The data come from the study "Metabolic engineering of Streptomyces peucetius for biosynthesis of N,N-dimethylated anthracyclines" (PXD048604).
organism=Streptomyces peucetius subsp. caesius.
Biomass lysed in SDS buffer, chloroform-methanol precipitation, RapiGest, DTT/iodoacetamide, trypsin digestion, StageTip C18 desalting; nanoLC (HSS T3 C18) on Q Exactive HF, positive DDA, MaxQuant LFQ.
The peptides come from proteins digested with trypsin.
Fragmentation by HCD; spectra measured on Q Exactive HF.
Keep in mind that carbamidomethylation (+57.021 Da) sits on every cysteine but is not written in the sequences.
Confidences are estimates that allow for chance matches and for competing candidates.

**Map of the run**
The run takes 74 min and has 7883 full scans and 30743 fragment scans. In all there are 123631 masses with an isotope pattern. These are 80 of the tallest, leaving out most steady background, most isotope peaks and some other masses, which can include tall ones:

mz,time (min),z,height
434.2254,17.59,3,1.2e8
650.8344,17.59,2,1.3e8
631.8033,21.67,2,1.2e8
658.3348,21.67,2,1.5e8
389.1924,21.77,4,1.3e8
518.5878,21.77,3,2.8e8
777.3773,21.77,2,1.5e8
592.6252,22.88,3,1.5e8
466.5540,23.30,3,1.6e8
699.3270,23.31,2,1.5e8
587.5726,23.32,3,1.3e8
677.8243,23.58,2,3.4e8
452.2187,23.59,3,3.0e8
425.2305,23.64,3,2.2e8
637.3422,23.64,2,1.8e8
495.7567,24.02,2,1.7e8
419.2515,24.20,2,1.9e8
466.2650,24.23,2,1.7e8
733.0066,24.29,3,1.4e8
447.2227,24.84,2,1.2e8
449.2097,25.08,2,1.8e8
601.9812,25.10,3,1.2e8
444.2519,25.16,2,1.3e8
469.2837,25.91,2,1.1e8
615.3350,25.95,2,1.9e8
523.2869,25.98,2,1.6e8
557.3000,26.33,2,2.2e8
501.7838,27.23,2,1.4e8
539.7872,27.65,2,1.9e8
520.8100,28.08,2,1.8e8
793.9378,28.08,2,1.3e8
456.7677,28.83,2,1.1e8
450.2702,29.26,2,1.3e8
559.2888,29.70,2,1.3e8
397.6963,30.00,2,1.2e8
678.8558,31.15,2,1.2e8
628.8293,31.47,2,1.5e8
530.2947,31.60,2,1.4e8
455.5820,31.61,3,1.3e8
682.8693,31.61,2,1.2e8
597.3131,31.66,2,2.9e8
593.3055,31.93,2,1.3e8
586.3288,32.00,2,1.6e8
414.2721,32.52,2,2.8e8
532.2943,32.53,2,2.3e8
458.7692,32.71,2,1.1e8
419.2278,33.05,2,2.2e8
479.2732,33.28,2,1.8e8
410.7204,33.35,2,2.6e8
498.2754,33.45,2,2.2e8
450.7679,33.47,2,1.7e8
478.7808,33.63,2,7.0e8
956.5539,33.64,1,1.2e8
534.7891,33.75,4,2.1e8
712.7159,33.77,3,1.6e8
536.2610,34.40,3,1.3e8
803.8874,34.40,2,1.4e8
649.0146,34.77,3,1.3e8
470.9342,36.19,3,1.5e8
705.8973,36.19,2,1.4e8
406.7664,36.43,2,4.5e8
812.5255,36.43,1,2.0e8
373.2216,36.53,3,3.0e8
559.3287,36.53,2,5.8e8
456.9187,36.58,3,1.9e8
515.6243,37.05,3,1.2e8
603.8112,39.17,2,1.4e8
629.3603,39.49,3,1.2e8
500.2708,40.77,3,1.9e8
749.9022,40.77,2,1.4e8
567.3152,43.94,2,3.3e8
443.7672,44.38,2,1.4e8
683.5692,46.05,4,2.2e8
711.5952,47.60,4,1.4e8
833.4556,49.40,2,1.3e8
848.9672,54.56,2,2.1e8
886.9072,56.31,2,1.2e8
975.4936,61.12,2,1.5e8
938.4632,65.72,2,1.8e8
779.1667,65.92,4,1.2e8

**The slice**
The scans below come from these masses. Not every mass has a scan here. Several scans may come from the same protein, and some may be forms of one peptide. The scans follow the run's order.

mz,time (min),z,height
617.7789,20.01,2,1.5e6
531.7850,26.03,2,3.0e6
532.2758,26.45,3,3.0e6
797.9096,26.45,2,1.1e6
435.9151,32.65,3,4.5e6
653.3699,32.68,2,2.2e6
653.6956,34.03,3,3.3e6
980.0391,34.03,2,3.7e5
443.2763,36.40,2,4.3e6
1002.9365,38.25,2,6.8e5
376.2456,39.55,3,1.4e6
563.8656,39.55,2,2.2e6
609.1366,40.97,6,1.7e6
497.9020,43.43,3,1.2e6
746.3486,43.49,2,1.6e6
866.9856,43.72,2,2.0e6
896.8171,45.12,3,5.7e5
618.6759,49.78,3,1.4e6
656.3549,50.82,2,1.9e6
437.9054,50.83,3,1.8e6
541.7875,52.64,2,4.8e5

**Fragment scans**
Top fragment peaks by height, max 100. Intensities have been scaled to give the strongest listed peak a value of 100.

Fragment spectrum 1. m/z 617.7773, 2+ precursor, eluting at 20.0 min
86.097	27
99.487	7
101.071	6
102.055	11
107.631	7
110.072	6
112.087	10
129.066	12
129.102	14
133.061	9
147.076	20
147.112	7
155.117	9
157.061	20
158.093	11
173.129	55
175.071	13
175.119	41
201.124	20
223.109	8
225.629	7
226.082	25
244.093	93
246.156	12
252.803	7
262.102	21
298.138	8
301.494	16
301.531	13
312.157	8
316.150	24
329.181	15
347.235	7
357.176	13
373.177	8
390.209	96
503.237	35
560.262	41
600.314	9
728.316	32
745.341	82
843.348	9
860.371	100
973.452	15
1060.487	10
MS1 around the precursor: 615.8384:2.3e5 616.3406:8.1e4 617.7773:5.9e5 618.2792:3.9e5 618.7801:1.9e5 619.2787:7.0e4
Leading candidate: SSSLDQGGPCAR (0.99)
From: Glutamyl-tRNA(Gln) amidotransferase subunit A (gatA, A0ABY6IC52)
Peak assignments: imm(L/I) at 86.097 | imm(Q) at 101.071 | imm(R-NH3) at 112.087 | a2 at 147.076 | b2-H2O at 157.061 | y1-NH3 at 158.093 | SL-CO internal at 173.129 | b2 at 175.071 | y1 at 175.119 | SL internal at 201.124 | b3-H2O at 244.093 | y2 at 246.156 | b3 at 262.102 | SLD-H2O internal at 298.138 | SLD internal at 316.150 | b4-H2O at 357.176 | y7++ at 373.177 | y4 at 503.237 | y5 at 560.262 | y7-NH3 at 728.316 | y7 at 745.341 | y8-NH3 at 843.348 | y8 at 860.371 | y9 at 973.452 | y10 at 1060.487

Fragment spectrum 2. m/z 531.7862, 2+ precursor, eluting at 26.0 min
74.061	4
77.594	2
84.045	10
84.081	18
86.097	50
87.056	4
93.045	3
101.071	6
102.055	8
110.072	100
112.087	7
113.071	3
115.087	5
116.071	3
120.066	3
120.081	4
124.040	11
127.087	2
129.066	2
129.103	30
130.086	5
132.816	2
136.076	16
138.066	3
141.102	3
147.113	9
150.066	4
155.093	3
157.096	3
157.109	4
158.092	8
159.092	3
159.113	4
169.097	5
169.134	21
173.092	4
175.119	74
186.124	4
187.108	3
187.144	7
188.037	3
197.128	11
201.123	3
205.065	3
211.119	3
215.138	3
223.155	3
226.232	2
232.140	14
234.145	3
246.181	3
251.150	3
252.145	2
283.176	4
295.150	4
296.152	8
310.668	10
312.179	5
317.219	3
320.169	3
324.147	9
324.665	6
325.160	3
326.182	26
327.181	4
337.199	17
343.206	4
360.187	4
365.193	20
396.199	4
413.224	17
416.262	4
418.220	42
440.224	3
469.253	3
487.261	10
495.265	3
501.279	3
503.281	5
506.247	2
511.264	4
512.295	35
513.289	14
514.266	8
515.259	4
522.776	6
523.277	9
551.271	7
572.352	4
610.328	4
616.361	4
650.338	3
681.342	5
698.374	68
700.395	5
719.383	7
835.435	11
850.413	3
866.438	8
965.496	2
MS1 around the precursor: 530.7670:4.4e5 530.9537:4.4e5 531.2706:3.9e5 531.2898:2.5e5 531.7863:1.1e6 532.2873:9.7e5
Leading candidate: GGIHWVTHR (0.70); alternatively GAVHWVTHR (0.20)
More than one peptide fits the precursor and some of the fragments.
From: Tricorn protease homolog (OGH68_11550, A0ABY6I7V6), if the peptide is right
Peak assignments, taking the likeliest candidate: imm(T) at 74.061 | imm(L/I) at 86.097 | a2 at 87.056 | imm(H) at 110.072 | imm(R-NH3) at 112.087 | y1-H2O at 157.109 | y1-NH3 at 158.092 | imm(W) at 159.092 | y1 at 175.119 | VT internal at 201.123 | IH-CO internal at 223.155 | IH internal at 251.150 | y2-NH3 at 295.150 | HW-CO internal at 296.152 | y2 at 312.179 | HW internal at 324.147 | a4 at 337.199 | b4 at 365.193 | y3-NH3 at 396.199 | y3 at 413.224 | y6++ at 418.220 | y4-NH3 at 495.265 | y8++ at 503.281 | y4 at 512.295 | prec-H2O++ at 522.776 | prec-NH3++ at 523.277 | b5 at 551.271 | b6 at 650.338 | y5-NH3 at 681.342 | y5 at 698.374 | y6 at 835.435

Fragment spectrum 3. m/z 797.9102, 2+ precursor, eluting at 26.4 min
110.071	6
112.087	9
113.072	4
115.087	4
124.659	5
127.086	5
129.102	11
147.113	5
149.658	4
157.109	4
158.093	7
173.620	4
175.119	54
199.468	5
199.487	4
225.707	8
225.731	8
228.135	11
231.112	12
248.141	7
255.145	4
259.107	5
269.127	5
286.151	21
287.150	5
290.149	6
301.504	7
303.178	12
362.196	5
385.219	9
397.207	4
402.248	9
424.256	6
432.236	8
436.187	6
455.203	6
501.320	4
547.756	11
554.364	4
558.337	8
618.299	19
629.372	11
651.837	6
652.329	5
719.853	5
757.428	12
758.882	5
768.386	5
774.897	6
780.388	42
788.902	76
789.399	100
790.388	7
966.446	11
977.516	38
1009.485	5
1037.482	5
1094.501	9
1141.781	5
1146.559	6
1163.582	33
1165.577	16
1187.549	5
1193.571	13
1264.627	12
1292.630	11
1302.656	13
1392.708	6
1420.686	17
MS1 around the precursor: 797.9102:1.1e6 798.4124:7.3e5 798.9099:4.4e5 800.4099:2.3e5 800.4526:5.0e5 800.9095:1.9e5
Leading candidate: QFRGEGYQAGVVQR (0.99)
From: Glutamyl-tRNA(Gln) amidotransferase subunit A (gatA, A0ABY6IC52)
Peak assignments: imm(R-NH3) at 112.087 | y1-H2O at 157.109 | y1-NH3 at 158.093 | y1 at 175.119 | VQ internal at 228.135 | a2 at 248.141 | b2-NH3 at 259.107 | y2-NH3 at 286.151 | y2 at 303.178 | y3-NH3 at 385.219 | y3 at 402.248 | b3 at 432.236 | y4 at 501.320 | b10++ at 547.756 | y5 at 558.337 | b5 at 618.299 | y6 at 629.372 | y12-NH3++ at 651.837 | y7 at 757.428 | prec-H2O++ at 788.902 | prec-NH3++ at 789.399 | b8 at 966.446 | y9 at 977.516 | a9 at 1009.485 | b9 at 1037.482 | b10 at 1094.501 | y11-NH3 at 1146.559 | y11 at 1163.582 | a11 at 1165.577 | b11 at 1193.571 | b12 at 1292.630 | y12-NH3 at 1302.656 | a13 at 1392.708 | b13 at 1420.686

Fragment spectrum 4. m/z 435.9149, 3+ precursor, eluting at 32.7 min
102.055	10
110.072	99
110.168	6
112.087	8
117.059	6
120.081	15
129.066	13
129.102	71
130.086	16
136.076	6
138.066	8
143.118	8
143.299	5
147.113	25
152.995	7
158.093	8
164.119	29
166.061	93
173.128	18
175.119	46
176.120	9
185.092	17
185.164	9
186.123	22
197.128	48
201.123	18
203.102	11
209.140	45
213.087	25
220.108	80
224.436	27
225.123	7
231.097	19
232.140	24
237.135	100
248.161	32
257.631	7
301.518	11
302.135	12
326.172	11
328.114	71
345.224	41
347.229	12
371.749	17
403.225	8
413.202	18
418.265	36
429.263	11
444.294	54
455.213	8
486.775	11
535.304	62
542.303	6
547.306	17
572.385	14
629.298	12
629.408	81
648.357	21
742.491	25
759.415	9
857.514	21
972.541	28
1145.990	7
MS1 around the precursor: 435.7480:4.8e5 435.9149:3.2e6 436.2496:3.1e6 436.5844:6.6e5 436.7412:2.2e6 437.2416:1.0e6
Leading candidate: VHPDDLGKVIGR (0.99)
From: RNA-binding protein KhpA (khpA, A0ABY6IER5)
Peak assignments: imm(H) at 110.072 | imm(R-NH3) at 112.087 | y1-NH3 at 158.093 | y1 at 175.119 | y1 isotope at 176.120 | PD-CO internal at 185.092 | GK internal at 186.123 | a2 at 209.140 | PD internal at 213.087 | y2 at 232.140 | b2 at 237.135 | PDD internal at 328.114 | y3 at 345.224 | y7++ at 371.749 | y8++ at 429.263 | y4 at 444.294 | y9++ at 486.775 | y10++ at 535.304 | y5 at 572.385 | y6 at 629.408 | y7 at 742.491 | y8 at 857.514 | y9 at 972.541

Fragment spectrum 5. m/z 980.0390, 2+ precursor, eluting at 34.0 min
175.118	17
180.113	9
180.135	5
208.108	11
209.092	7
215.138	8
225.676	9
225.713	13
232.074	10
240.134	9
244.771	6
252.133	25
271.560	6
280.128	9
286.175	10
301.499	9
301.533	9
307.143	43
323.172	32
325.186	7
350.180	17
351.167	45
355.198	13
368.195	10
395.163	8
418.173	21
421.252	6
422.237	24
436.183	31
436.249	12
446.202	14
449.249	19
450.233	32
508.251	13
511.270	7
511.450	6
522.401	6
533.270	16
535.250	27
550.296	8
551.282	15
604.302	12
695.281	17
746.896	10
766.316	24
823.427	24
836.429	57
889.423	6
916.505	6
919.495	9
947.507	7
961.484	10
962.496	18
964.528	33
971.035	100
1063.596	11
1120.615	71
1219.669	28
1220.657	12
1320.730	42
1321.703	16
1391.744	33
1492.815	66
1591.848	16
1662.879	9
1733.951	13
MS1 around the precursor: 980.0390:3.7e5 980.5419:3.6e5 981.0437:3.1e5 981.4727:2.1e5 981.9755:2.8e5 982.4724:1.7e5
Leading candidate: QPAAVTATVGVKPTYGGVSR (0.99)
From: Glutamyl-tRNA(Gln) amidotransferase subunit A (gatA, A0ABY6IC52)
Peak assignments: y1 at 175.118 | b2-H2O at 208.108 | b2-NH3 at 209.092 | PAA internal at 240.134 | b3-NH3 at 280.128 | b4-H2O at 350.180 | b4-NH3 at 351.167 | b4 at 368.195 | b5-H2O at 449.249 | b5-NH3 at 450.233 | b6-H2O at 550.296 | b6-NH3 at 551.282 | y15++ at 746.896 | y8 at 836.429 | y9-NH3 at 947.507 | y9 at 964.528 | prec-H2O++ at 971.035 | y10 at 1063.596 | y11 at 1120.615 | y12 at 1219.669 | y13 at 1320.730 | y14 at 1391.744 | y15 at 1492.815 | y18 at 1733.951

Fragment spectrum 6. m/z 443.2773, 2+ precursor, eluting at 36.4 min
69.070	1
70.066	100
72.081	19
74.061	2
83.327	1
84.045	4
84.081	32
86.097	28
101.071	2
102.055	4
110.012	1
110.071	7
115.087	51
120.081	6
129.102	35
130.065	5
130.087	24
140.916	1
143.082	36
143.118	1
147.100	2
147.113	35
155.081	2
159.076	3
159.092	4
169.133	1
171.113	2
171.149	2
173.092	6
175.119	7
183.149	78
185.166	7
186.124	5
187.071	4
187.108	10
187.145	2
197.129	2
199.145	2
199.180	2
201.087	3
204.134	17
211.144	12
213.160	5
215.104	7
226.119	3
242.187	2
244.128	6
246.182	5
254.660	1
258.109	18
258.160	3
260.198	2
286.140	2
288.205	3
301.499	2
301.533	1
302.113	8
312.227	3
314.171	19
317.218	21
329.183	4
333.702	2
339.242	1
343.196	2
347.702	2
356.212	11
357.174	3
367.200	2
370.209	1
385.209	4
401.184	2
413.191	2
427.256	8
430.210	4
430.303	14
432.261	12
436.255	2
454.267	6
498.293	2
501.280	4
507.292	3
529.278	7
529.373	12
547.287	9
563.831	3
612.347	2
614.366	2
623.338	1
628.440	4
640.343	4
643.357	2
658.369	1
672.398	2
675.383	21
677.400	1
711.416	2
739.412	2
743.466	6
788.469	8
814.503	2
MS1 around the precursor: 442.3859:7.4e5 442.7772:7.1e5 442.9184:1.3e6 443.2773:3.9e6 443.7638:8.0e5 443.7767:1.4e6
Leading candidate: AADVVILGK (0.99)
From: Glutamyl-tRNA(Gln) amidotransferase subunit A (gatA, A0ABY6IC52)
Peak assignments: imm(V) at 72.081 | imm(K-NH3) at 84.081 | imm(L/I) at 86.097 | a2 at 115.087 | y1-H2O at 129.102 | y1-NH3 at 130.087 | b2 at 143.082 | y1 at 147.113 | y2-H2O at 186.124 | y2-NH3 at 187.108 | y2 at 204.134 | b3 at 258.109 | ADV internal at 286.140 | VVI internal at 312.227 | DVV internal at 314.171 | y3 at 317.218 | a4 at 329.183 | b4 at 357.174 | ADVV internal at 385.209 | DVVI internal at 427.256 | y4 at 430.303 | y5 at 529.373 | y6 at 628.440 | y7 at 743.466 | y8 at 814.503

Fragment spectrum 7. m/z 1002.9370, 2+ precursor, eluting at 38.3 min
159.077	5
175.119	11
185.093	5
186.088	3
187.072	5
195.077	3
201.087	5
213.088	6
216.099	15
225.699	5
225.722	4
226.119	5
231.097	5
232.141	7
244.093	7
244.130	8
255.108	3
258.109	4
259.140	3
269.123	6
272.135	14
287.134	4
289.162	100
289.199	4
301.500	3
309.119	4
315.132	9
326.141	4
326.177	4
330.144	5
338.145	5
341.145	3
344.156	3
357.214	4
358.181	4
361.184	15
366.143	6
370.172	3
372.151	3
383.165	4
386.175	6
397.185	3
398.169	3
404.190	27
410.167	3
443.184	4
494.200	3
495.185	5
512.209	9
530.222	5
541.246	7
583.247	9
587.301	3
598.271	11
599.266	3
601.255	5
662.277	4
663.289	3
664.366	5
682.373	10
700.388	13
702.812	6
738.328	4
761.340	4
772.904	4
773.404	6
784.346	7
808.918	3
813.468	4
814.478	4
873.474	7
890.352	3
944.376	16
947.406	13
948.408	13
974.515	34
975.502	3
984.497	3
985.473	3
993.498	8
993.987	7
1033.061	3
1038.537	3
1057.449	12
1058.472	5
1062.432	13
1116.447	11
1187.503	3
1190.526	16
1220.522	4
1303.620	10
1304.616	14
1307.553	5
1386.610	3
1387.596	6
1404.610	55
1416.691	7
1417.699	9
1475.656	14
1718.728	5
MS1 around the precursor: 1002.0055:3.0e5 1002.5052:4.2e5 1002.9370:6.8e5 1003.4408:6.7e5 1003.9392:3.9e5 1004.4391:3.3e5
Leading candidate: unknown

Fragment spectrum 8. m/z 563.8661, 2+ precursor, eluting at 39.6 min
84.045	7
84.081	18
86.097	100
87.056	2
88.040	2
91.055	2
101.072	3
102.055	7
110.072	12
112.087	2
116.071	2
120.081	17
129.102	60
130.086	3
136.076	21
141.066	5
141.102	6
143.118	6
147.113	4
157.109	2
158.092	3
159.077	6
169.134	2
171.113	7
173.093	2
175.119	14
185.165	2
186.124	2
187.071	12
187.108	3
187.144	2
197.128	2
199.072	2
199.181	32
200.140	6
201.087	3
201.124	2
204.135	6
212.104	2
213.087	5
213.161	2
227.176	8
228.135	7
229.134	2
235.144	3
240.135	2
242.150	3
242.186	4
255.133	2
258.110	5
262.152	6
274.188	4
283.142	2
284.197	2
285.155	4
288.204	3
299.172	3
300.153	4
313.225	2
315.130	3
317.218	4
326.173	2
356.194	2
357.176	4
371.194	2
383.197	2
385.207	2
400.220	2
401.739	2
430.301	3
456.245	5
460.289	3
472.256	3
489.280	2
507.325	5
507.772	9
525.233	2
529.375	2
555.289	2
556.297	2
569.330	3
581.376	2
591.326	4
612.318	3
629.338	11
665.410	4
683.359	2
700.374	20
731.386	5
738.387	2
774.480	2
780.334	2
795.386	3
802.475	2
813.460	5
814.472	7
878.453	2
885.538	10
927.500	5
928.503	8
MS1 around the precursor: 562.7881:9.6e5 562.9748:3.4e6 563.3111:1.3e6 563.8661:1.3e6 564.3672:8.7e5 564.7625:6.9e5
Compared with scan 6, the neutral mass is about 241.18 Da heavier. Recurring here: that scan's y1, y2, y3, y4 and y5.
Leading candidate: LKAADVVILGK (0.99)
From: Glutamyl-tRNA(Gln) amidotransferase subunit A (gatA, A0ABY6IC52)
Peak assignments: imm(K-NH3) at 84.081 | imm(L/I) at 86.097 | imm(D) at 88.040 | y1-H2O at 129.102 | y1-NH3 at 130.086 | y1 at 147.113 | y2-H2O at 186.124 | y2-NH3 at 187.108 | y2 at 204.135 | b2 at 242.186 | AAD internal at 258.110 | ILG internal at 284.197 | b3 at 313.225 | y3 at 317.218 | AADV internal at 357.176 | ADVV internal at 385.207 | y4 at 430.301 | y10++ at 507.325 | y5 at 529.375 | y9 at 885.538

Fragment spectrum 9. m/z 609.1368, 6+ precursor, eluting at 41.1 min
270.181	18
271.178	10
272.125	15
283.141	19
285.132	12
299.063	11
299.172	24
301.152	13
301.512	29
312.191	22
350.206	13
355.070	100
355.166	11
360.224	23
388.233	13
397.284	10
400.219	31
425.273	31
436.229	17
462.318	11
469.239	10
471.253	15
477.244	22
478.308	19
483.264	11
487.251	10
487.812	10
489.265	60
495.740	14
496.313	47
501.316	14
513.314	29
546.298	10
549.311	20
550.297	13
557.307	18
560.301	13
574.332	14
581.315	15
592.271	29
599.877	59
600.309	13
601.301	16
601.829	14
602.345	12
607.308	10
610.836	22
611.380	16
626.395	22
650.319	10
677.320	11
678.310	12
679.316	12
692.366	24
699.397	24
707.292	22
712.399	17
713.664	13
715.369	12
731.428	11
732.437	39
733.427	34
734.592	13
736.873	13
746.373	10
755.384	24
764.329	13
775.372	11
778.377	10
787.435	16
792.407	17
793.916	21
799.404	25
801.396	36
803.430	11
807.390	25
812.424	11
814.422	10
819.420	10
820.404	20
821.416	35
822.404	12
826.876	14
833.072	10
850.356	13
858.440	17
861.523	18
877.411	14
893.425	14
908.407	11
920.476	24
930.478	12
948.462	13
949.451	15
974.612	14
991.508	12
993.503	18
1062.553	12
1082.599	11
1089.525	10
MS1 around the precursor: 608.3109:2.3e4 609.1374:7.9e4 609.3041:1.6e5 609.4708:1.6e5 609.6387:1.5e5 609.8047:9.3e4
Leading candidate: no confident match

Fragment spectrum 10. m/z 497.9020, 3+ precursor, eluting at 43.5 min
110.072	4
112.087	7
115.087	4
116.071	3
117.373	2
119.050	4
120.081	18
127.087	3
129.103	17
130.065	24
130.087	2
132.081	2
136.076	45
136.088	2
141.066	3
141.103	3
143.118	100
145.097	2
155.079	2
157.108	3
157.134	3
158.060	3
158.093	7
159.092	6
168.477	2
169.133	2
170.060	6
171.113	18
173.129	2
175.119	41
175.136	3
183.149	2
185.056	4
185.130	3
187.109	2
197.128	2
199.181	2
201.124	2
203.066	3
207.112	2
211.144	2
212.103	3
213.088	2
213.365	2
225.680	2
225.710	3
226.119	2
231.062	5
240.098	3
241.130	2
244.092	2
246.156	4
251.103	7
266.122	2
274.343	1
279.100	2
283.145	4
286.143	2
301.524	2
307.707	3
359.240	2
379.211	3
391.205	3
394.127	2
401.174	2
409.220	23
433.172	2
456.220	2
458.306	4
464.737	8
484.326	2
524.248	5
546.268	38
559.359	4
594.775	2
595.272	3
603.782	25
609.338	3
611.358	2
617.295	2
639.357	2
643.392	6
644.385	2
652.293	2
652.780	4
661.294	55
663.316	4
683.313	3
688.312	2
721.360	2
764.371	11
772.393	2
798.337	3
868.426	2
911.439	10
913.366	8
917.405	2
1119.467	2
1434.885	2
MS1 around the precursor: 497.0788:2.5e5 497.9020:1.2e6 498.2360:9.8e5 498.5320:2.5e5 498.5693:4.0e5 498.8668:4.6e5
Leading candidate: GLDDYFTRDYAR (0.99)
Peak assignments: imm(R-NH3) at 112.087 | imm(F) at 120.081 | imm(Y) at 136.076 | a2 at 143.118 | y1-H2O at 157.108 | y1-NH3 at 158.093 | b2 at 171.113 | y1 at 175.119 | DD-CO internal at 203.066 | DD internal at 231.062 | y2 at 246.156 | DY-CO internal at 251.103 | DY internal at 279.100 | b3 at 286.143 | y6++ at 391.205 | DDY internal at 394.127 | b4 at 401.174 | y3 at 409.220 | y7-NH3++ at 456.220 | y7++ at 464.737 | y4 at 524.248 | y8++ at 546.268 | y9-H2O++ at 594.775 | y9-NH3++ at 595.272 | y9++ at 603.782 | y10-H2O++ at 652.293 | y10-NH3++ at 652.780 | y10++ at 661.294 | y5-NH3 at 663.316 | y6-NH3 at 764.371 | y7-NH3 at 911.439

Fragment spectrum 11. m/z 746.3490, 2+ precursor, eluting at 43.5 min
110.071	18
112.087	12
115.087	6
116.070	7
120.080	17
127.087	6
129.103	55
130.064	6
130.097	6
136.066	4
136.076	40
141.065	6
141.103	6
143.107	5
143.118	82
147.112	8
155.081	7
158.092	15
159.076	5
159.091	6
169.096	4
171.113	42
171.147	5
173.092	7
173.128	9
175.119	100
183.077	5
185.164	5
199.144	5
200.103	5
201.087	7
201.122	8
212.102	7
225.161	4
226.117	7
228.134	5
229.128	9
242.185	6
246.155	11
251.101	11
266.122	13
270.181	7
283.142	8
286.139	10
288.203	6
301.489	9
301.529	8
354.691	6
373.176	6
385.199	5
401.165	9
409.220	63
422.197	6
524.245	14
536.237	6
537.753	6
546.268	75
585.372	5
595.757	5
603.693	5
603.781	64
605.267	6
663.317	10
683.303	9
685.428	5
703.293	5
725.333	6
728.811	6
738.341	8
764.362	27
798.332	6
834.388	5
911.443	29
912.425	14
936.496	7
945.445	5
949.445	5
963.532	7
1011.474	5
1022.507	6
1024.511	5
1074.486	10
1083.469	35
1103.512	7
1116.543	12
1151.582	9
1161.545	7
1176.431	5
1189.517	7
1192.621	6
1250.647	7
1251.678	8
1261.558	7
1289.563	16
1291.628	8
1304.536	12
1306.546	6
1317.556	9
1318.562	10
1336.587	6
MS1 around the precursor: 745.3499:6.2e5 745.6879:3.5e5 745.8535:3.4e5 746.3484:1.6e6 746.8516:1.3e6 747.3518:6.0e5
Same neutral mass as scan 10, at another charge and at about the same time. The peaks in common include scan 10's b3, b4, y1, y2, y3, y4, y8++ and y9++.
Leading candidate: GLDDYFTRDYAR (0.99)
Peak assignments: imm(R-NH3) at 112.087 | imm(F) at 120.080 | imm(Y) at 136.076 | a2 at 143.118 | y1-NH3 at 158.092 | b2 at 171.113 | y1 at 175.119 | y2-NH3 at 229.128 | y2 at 246.155 | b3 at 286.139 | b4 at 401.165 | y3 at 409.220 | y4 at 524.245 | y8-NH3++ at 537.753 | y8++ at 546.268 | y9++ at 603.781 | y5-NH3 at 663.317 | y6-NH3 at 764.362 | y7-NH3 at 911.443 | y8-NH3 at 1074.486 | b9 at 1083.469 | y9-NH3 at 1189.517 | y10-NH3 at 1304.536 | b11 at 1317.556 | b11 isotope at 1318.562

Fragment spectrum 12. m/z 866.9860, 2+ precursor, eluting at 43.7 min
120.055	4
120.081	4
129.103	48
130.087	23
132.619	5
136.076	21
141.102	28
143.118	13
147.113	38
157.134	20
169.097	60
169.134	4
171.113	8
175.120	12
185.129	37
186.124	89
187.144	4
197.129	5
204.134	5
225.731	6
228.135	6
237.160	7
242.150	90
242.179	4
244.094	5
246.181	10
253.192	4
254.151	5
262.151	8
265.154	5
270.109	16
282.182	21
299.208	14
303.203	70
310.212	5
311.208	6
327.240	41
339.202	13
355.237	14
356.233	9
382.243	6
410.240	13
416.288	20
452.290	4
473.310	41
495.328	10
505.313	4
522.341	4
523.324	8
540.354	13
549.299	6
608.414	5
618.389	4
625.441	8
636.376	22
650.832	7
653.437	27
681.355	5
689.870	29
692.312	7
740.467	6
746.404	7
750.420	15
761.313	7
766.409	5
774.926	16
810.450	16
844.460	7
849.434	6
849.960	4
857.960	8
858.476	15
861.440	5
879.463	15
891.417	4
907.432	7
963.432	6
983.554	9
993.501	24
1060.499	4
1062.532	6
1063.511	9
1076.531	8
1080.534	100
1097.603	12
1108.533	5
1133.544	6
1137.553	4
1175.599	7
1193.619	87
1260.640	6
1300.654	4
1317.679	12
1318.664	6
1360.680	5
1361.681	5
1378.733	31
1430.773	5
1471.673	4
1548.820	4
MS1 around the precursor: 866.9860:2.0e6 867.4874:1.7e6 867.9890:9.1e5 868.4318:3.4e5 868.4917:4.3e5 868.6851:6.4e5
Leading candidate: no confident match

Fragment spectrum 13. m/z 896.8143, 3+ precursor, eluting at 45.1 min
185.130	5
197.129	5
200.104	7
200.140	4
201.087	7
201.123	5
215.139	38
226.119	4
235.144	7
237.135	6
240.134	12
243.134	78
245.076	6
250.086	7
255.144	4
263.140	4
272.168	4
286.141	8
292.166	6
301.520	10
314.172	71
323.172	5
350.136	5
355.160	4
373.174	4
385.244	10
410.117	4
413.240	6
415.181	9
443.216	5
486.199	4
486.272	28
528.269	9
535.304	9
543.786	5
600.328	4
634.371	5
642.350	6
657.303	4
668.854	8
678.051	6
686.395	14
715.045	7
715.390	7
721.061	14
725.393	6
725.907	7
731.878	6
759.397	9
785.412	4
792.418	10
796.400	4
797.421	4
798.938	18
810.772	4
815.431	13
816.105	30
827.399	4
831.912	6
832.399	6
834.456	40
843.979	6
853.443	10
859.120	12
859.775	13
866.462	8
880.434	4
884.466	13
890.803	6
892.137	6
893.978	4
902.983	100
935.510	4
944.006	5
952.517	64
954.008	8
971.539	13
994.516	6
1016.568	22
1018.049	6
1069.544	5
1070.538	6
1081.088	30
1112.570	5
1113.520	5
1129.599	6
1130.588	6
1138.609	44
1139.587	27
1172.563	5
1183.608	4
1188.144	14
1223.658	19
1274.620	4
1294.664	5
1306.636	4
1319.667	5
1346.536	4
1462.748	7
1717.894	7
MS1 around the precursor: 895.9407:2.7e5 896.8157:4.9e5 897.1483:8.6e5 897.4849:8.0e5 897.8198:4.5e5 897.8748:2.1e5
Leading candidate: no reliable match

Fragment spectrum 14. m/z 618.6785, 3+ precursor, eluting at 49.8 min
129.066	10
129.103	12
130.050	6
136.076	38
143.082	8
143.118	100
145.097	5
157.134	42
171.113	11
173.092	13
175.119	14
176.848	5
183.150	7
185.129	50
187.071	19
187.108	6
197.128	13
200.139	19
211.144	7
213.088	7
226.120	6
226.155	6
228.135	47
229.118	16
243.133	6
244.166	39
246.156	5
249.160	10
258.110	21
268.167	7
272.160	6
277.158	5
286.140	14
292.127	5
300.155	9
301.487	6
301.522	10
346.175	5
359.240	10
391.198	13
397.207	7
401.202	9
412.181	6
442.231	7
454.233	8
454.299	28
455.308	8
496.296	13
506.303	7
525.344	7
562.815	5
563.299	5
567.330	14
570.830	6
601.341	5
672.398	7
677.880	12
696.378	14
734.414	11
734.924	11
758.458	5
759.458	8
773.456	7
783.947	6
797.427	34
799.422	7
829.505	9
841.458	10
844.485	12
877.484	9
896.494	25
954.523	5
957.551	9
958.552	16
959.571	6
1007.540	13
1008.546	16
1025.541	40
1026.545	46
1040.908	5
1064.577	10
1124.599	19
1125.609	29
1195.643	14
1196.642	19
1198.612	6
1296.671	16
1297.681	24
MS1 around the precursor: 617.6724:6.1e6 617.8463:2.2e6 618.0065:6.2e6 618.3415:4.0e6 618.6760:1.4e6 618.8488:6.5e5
Leading candidate: IAAGELTAVEVTEAHLAR picked at isotope +3 (0.99)
From: Glutamyl-tRNA(Gln) amidotransferase subunit A (gatA, A0ABY6IC52)
Peak assignments: a2 at 157.134 | y1 at 175.119 | b2 at 185.129 | y2 at 246.156 | AGE internal at 258.110 | TAV internal at 272.160 | GEL internal at 300.155 | y3 at 359.240 | GELT internal at 401.202 | b5 at 442.231 | y4 at 496.296 | y6 at 696.378 | y7 at 797.427 | y8 at 896.494 | y9 at 1025.541 | y9 isotope at 1026.545 | y10 at 1124.599 | y10 isotope at 1125.609 | y11 at 1195.643 | y11 isotope at 1196.642

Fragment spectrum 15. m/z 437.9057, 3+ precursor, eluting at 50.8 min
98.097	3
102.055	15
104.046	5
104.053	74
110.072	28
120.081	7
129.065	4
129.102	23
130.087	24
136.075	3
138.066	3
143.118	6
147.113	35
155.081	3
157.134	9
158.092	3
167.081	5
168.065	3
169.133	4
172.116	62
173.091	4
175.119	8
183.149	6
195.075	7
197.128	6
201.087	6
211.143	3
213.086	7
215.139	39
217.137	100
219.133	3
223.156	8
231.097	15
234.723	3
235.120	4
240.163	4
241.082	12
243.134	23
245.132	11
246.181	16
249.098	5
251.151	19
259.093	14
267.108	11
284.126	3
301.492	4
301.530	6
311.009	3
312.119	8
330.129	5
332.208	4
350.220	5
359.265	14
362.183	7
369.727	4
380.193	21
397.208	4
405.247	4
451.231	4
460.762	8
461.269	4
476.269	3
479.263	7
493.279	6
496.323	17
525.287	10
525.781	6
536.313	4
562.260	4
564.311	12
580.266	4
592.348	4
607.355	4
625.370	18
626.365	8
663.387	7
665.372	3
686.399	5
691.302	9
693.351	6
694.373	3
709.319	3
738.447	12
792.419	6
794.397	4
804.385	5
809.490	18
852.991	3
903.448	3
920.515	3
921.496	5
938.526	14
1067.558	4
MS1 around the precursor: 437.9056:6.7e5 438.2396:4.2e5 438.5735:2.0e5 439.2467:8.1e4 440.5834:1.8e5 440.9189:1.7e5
Leading candidate: MLEEALEHLVK (0.99)
From: RNA-binding protein KhpA (khpA, A0ABY6IER5)
Peak assignments: imm(E) at 102.055 | imm(M) at 104.053 | imm(H) at 110.072 | y1-H2O at 129.102 | y1-NH3 at 130.087 | y1 at 147.113 | EA-CO internal at 173.091 | EA internal at 201.087 | LE-CO internal at 215.139 | a2 at 217.137 | HL-CO internal at 223.156 | EE-CO internal at 231.097 | EE-H2O internal at 241.082 | LE internal at 243.134 | b2 at 245.132 | y2 at 246.181 | EH-H2O internal at 249.098 | HL internal at 251.151 | EE internal at 259.093 | EH internal at 267.108 | EEA-H2O internal at 312.119 | EEA internal at 330.129 | HLV internal at 350.220 | y3 at 359.265 | LEH-H2O internal at 362.183 | y6++ at 369.727 | LEH internal at 380.193 | y7++ at 405.247 | ALEH internal at 451.231 | y8-H2O++ at 460.762 | EHLV internal at 479.263 | LEHL internal at 493.279 | y4 at 496.323 | y9-H2O++ at 525.287 | y9-NH3++ at 525.781 | y5-H2O at 607.355 | y5 at 625.370 | y6 at 738.447 | y7 at 809.490 | y8-H2O at 920.515 | y8-NH3 at 921.496 | y8 at 938.526 | y9 at 1067.558

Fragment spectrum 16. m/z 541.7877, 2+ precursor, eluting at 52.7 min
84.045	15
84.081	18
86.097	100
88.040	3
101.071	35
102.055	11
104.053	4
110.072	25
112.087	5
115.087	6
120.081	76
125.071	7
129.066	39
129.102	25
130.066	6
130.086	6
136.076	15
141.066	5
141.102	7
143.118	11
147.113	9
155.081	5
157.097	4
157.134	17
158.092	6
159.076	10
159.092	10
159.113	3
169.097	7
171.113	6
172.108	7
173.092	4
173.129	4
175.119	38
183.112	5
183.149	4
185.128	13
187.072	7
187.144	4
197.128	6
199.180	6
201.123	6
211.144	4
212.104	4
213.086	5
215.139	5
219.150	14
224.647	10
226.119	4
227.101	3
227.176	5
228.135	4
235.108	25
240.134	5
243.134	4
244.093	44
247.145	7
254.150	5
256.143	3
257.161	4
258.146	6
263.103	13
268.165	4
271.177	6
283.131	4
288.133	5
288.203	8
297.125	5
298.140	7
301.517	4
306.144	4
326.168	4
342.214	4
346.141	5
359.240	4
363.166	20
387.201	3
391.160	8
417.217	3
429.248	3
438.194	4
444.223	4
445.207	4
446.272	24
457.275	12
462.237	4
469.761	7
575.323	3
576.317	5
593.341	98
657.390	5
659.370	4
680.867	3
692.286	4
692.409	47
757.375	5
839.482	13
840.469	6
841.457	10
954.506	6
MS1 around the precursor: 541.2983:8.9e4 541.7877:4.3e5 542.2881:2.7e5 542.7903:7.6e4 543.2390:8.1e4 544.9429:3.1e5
Leading candidate: GADFVFSAIR (0.99)
From: 6-phospho-beta-glucosidase (OGH68_32310, A0ABY6IIZ9)
Peak assignments: imm(L/I) at 86.097 | imm(D) at 88.040 | a2 at 101.071 | imm(R-NH3) at 112.087 | imm(F) at 120.081 | b2 at 129.066 | SA-H2O internal at 141.066 | AI-CO internal at 157.134 | y1-NH3 at 158.092 | SA internal at 159.076 | y1 at 175.119 | AI internal at 185.128 | AD internal at 187.072 | FV-CO internal at 219.150 | FS internal at 235.108 | b3 at 244.093 | FV internal at 247.145 | DF internal at 263.103 | y2-NH3 at 271.177 | FSA-H2O internal at 288.133 | y2 at 288.203 | FSA internal at 306.144 | y3-NH3 at 342.214 | y3 at 359.240 | a4 at 363.166 | b4 at 391.160 | y4-NH3 at 429.248 | y4 at 446.272 | y5-NH3 at 576.317 | y5 at 593.341 | y6 at 692.409 | y7 at 839.482 | y8 at 954.506

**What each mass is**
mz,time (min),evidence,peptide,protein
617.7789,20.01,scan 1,SSSLDQGGPCAR,gatA
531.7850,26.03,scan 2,GGIHWVTHR (uncertain),"Tricorn protease homolog (A0ABY6I7V6), if the peptide is right"
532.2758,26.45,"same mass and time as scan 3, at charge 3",QFRGEGYQAGVVQR,gatA
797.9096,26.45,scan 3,QFRGEGYQAGVVQR,gatA
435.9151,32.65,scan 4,VHPDDLGKVIGR,khpA
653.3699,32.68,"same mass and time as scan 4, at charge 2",VHPDDLGKVIGR,khpA
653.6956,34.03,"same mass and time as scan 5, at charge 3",QPAAVTATVGVKPTYGGVSR,gatA
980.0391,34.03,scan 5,QPAAVTATVGVKPTYGGVSR,gatA
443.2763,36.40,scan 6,AADVVILGK,gatA
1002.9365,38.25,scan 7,unknown,-
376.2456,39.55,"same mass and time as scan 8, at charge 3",LKAADVVILGK,gatA
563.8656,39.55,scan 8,LKAADVVILGK,gatA
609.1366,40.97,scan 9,unknown,-
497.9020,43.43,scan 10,GLDDYFTRDYAR,-
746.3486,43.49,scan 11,GLDDYFTRDYAR,-
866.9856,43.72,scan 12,unknown,-
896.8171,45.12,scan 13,unknown,-
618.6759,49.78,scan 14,IAAGELTAVEVTEAHLAR picked at isotope +3,gatA
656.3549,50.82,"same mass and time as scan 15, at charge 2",MLEEALEHLVK,khpA
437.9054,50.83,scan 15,MLEEALEHLVK,khpA
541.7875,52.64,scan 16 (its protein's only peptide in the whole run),GADFVFSAIR,6-phospho-beta-glucosidase (A0ABY6IIZ9) (rests on one peptide)

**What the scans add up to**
- Scans 1, 3, 5, 6, 8 and 14: 6 peptides of Glutamyl-tRNA(Gln) amidotransferase subunit A (gatA, A0ABY6IC52). These scans cover residues 17-34, 113-123, 183-202, 209-220 and 269-282 of its 498 residues.
- Scans 4 and 15: 2 peptides of RNA-binding protein KhpA (khpA, A0ABY6IER5). These scans cover residues 1-11 and 37-48 of its 79 residues.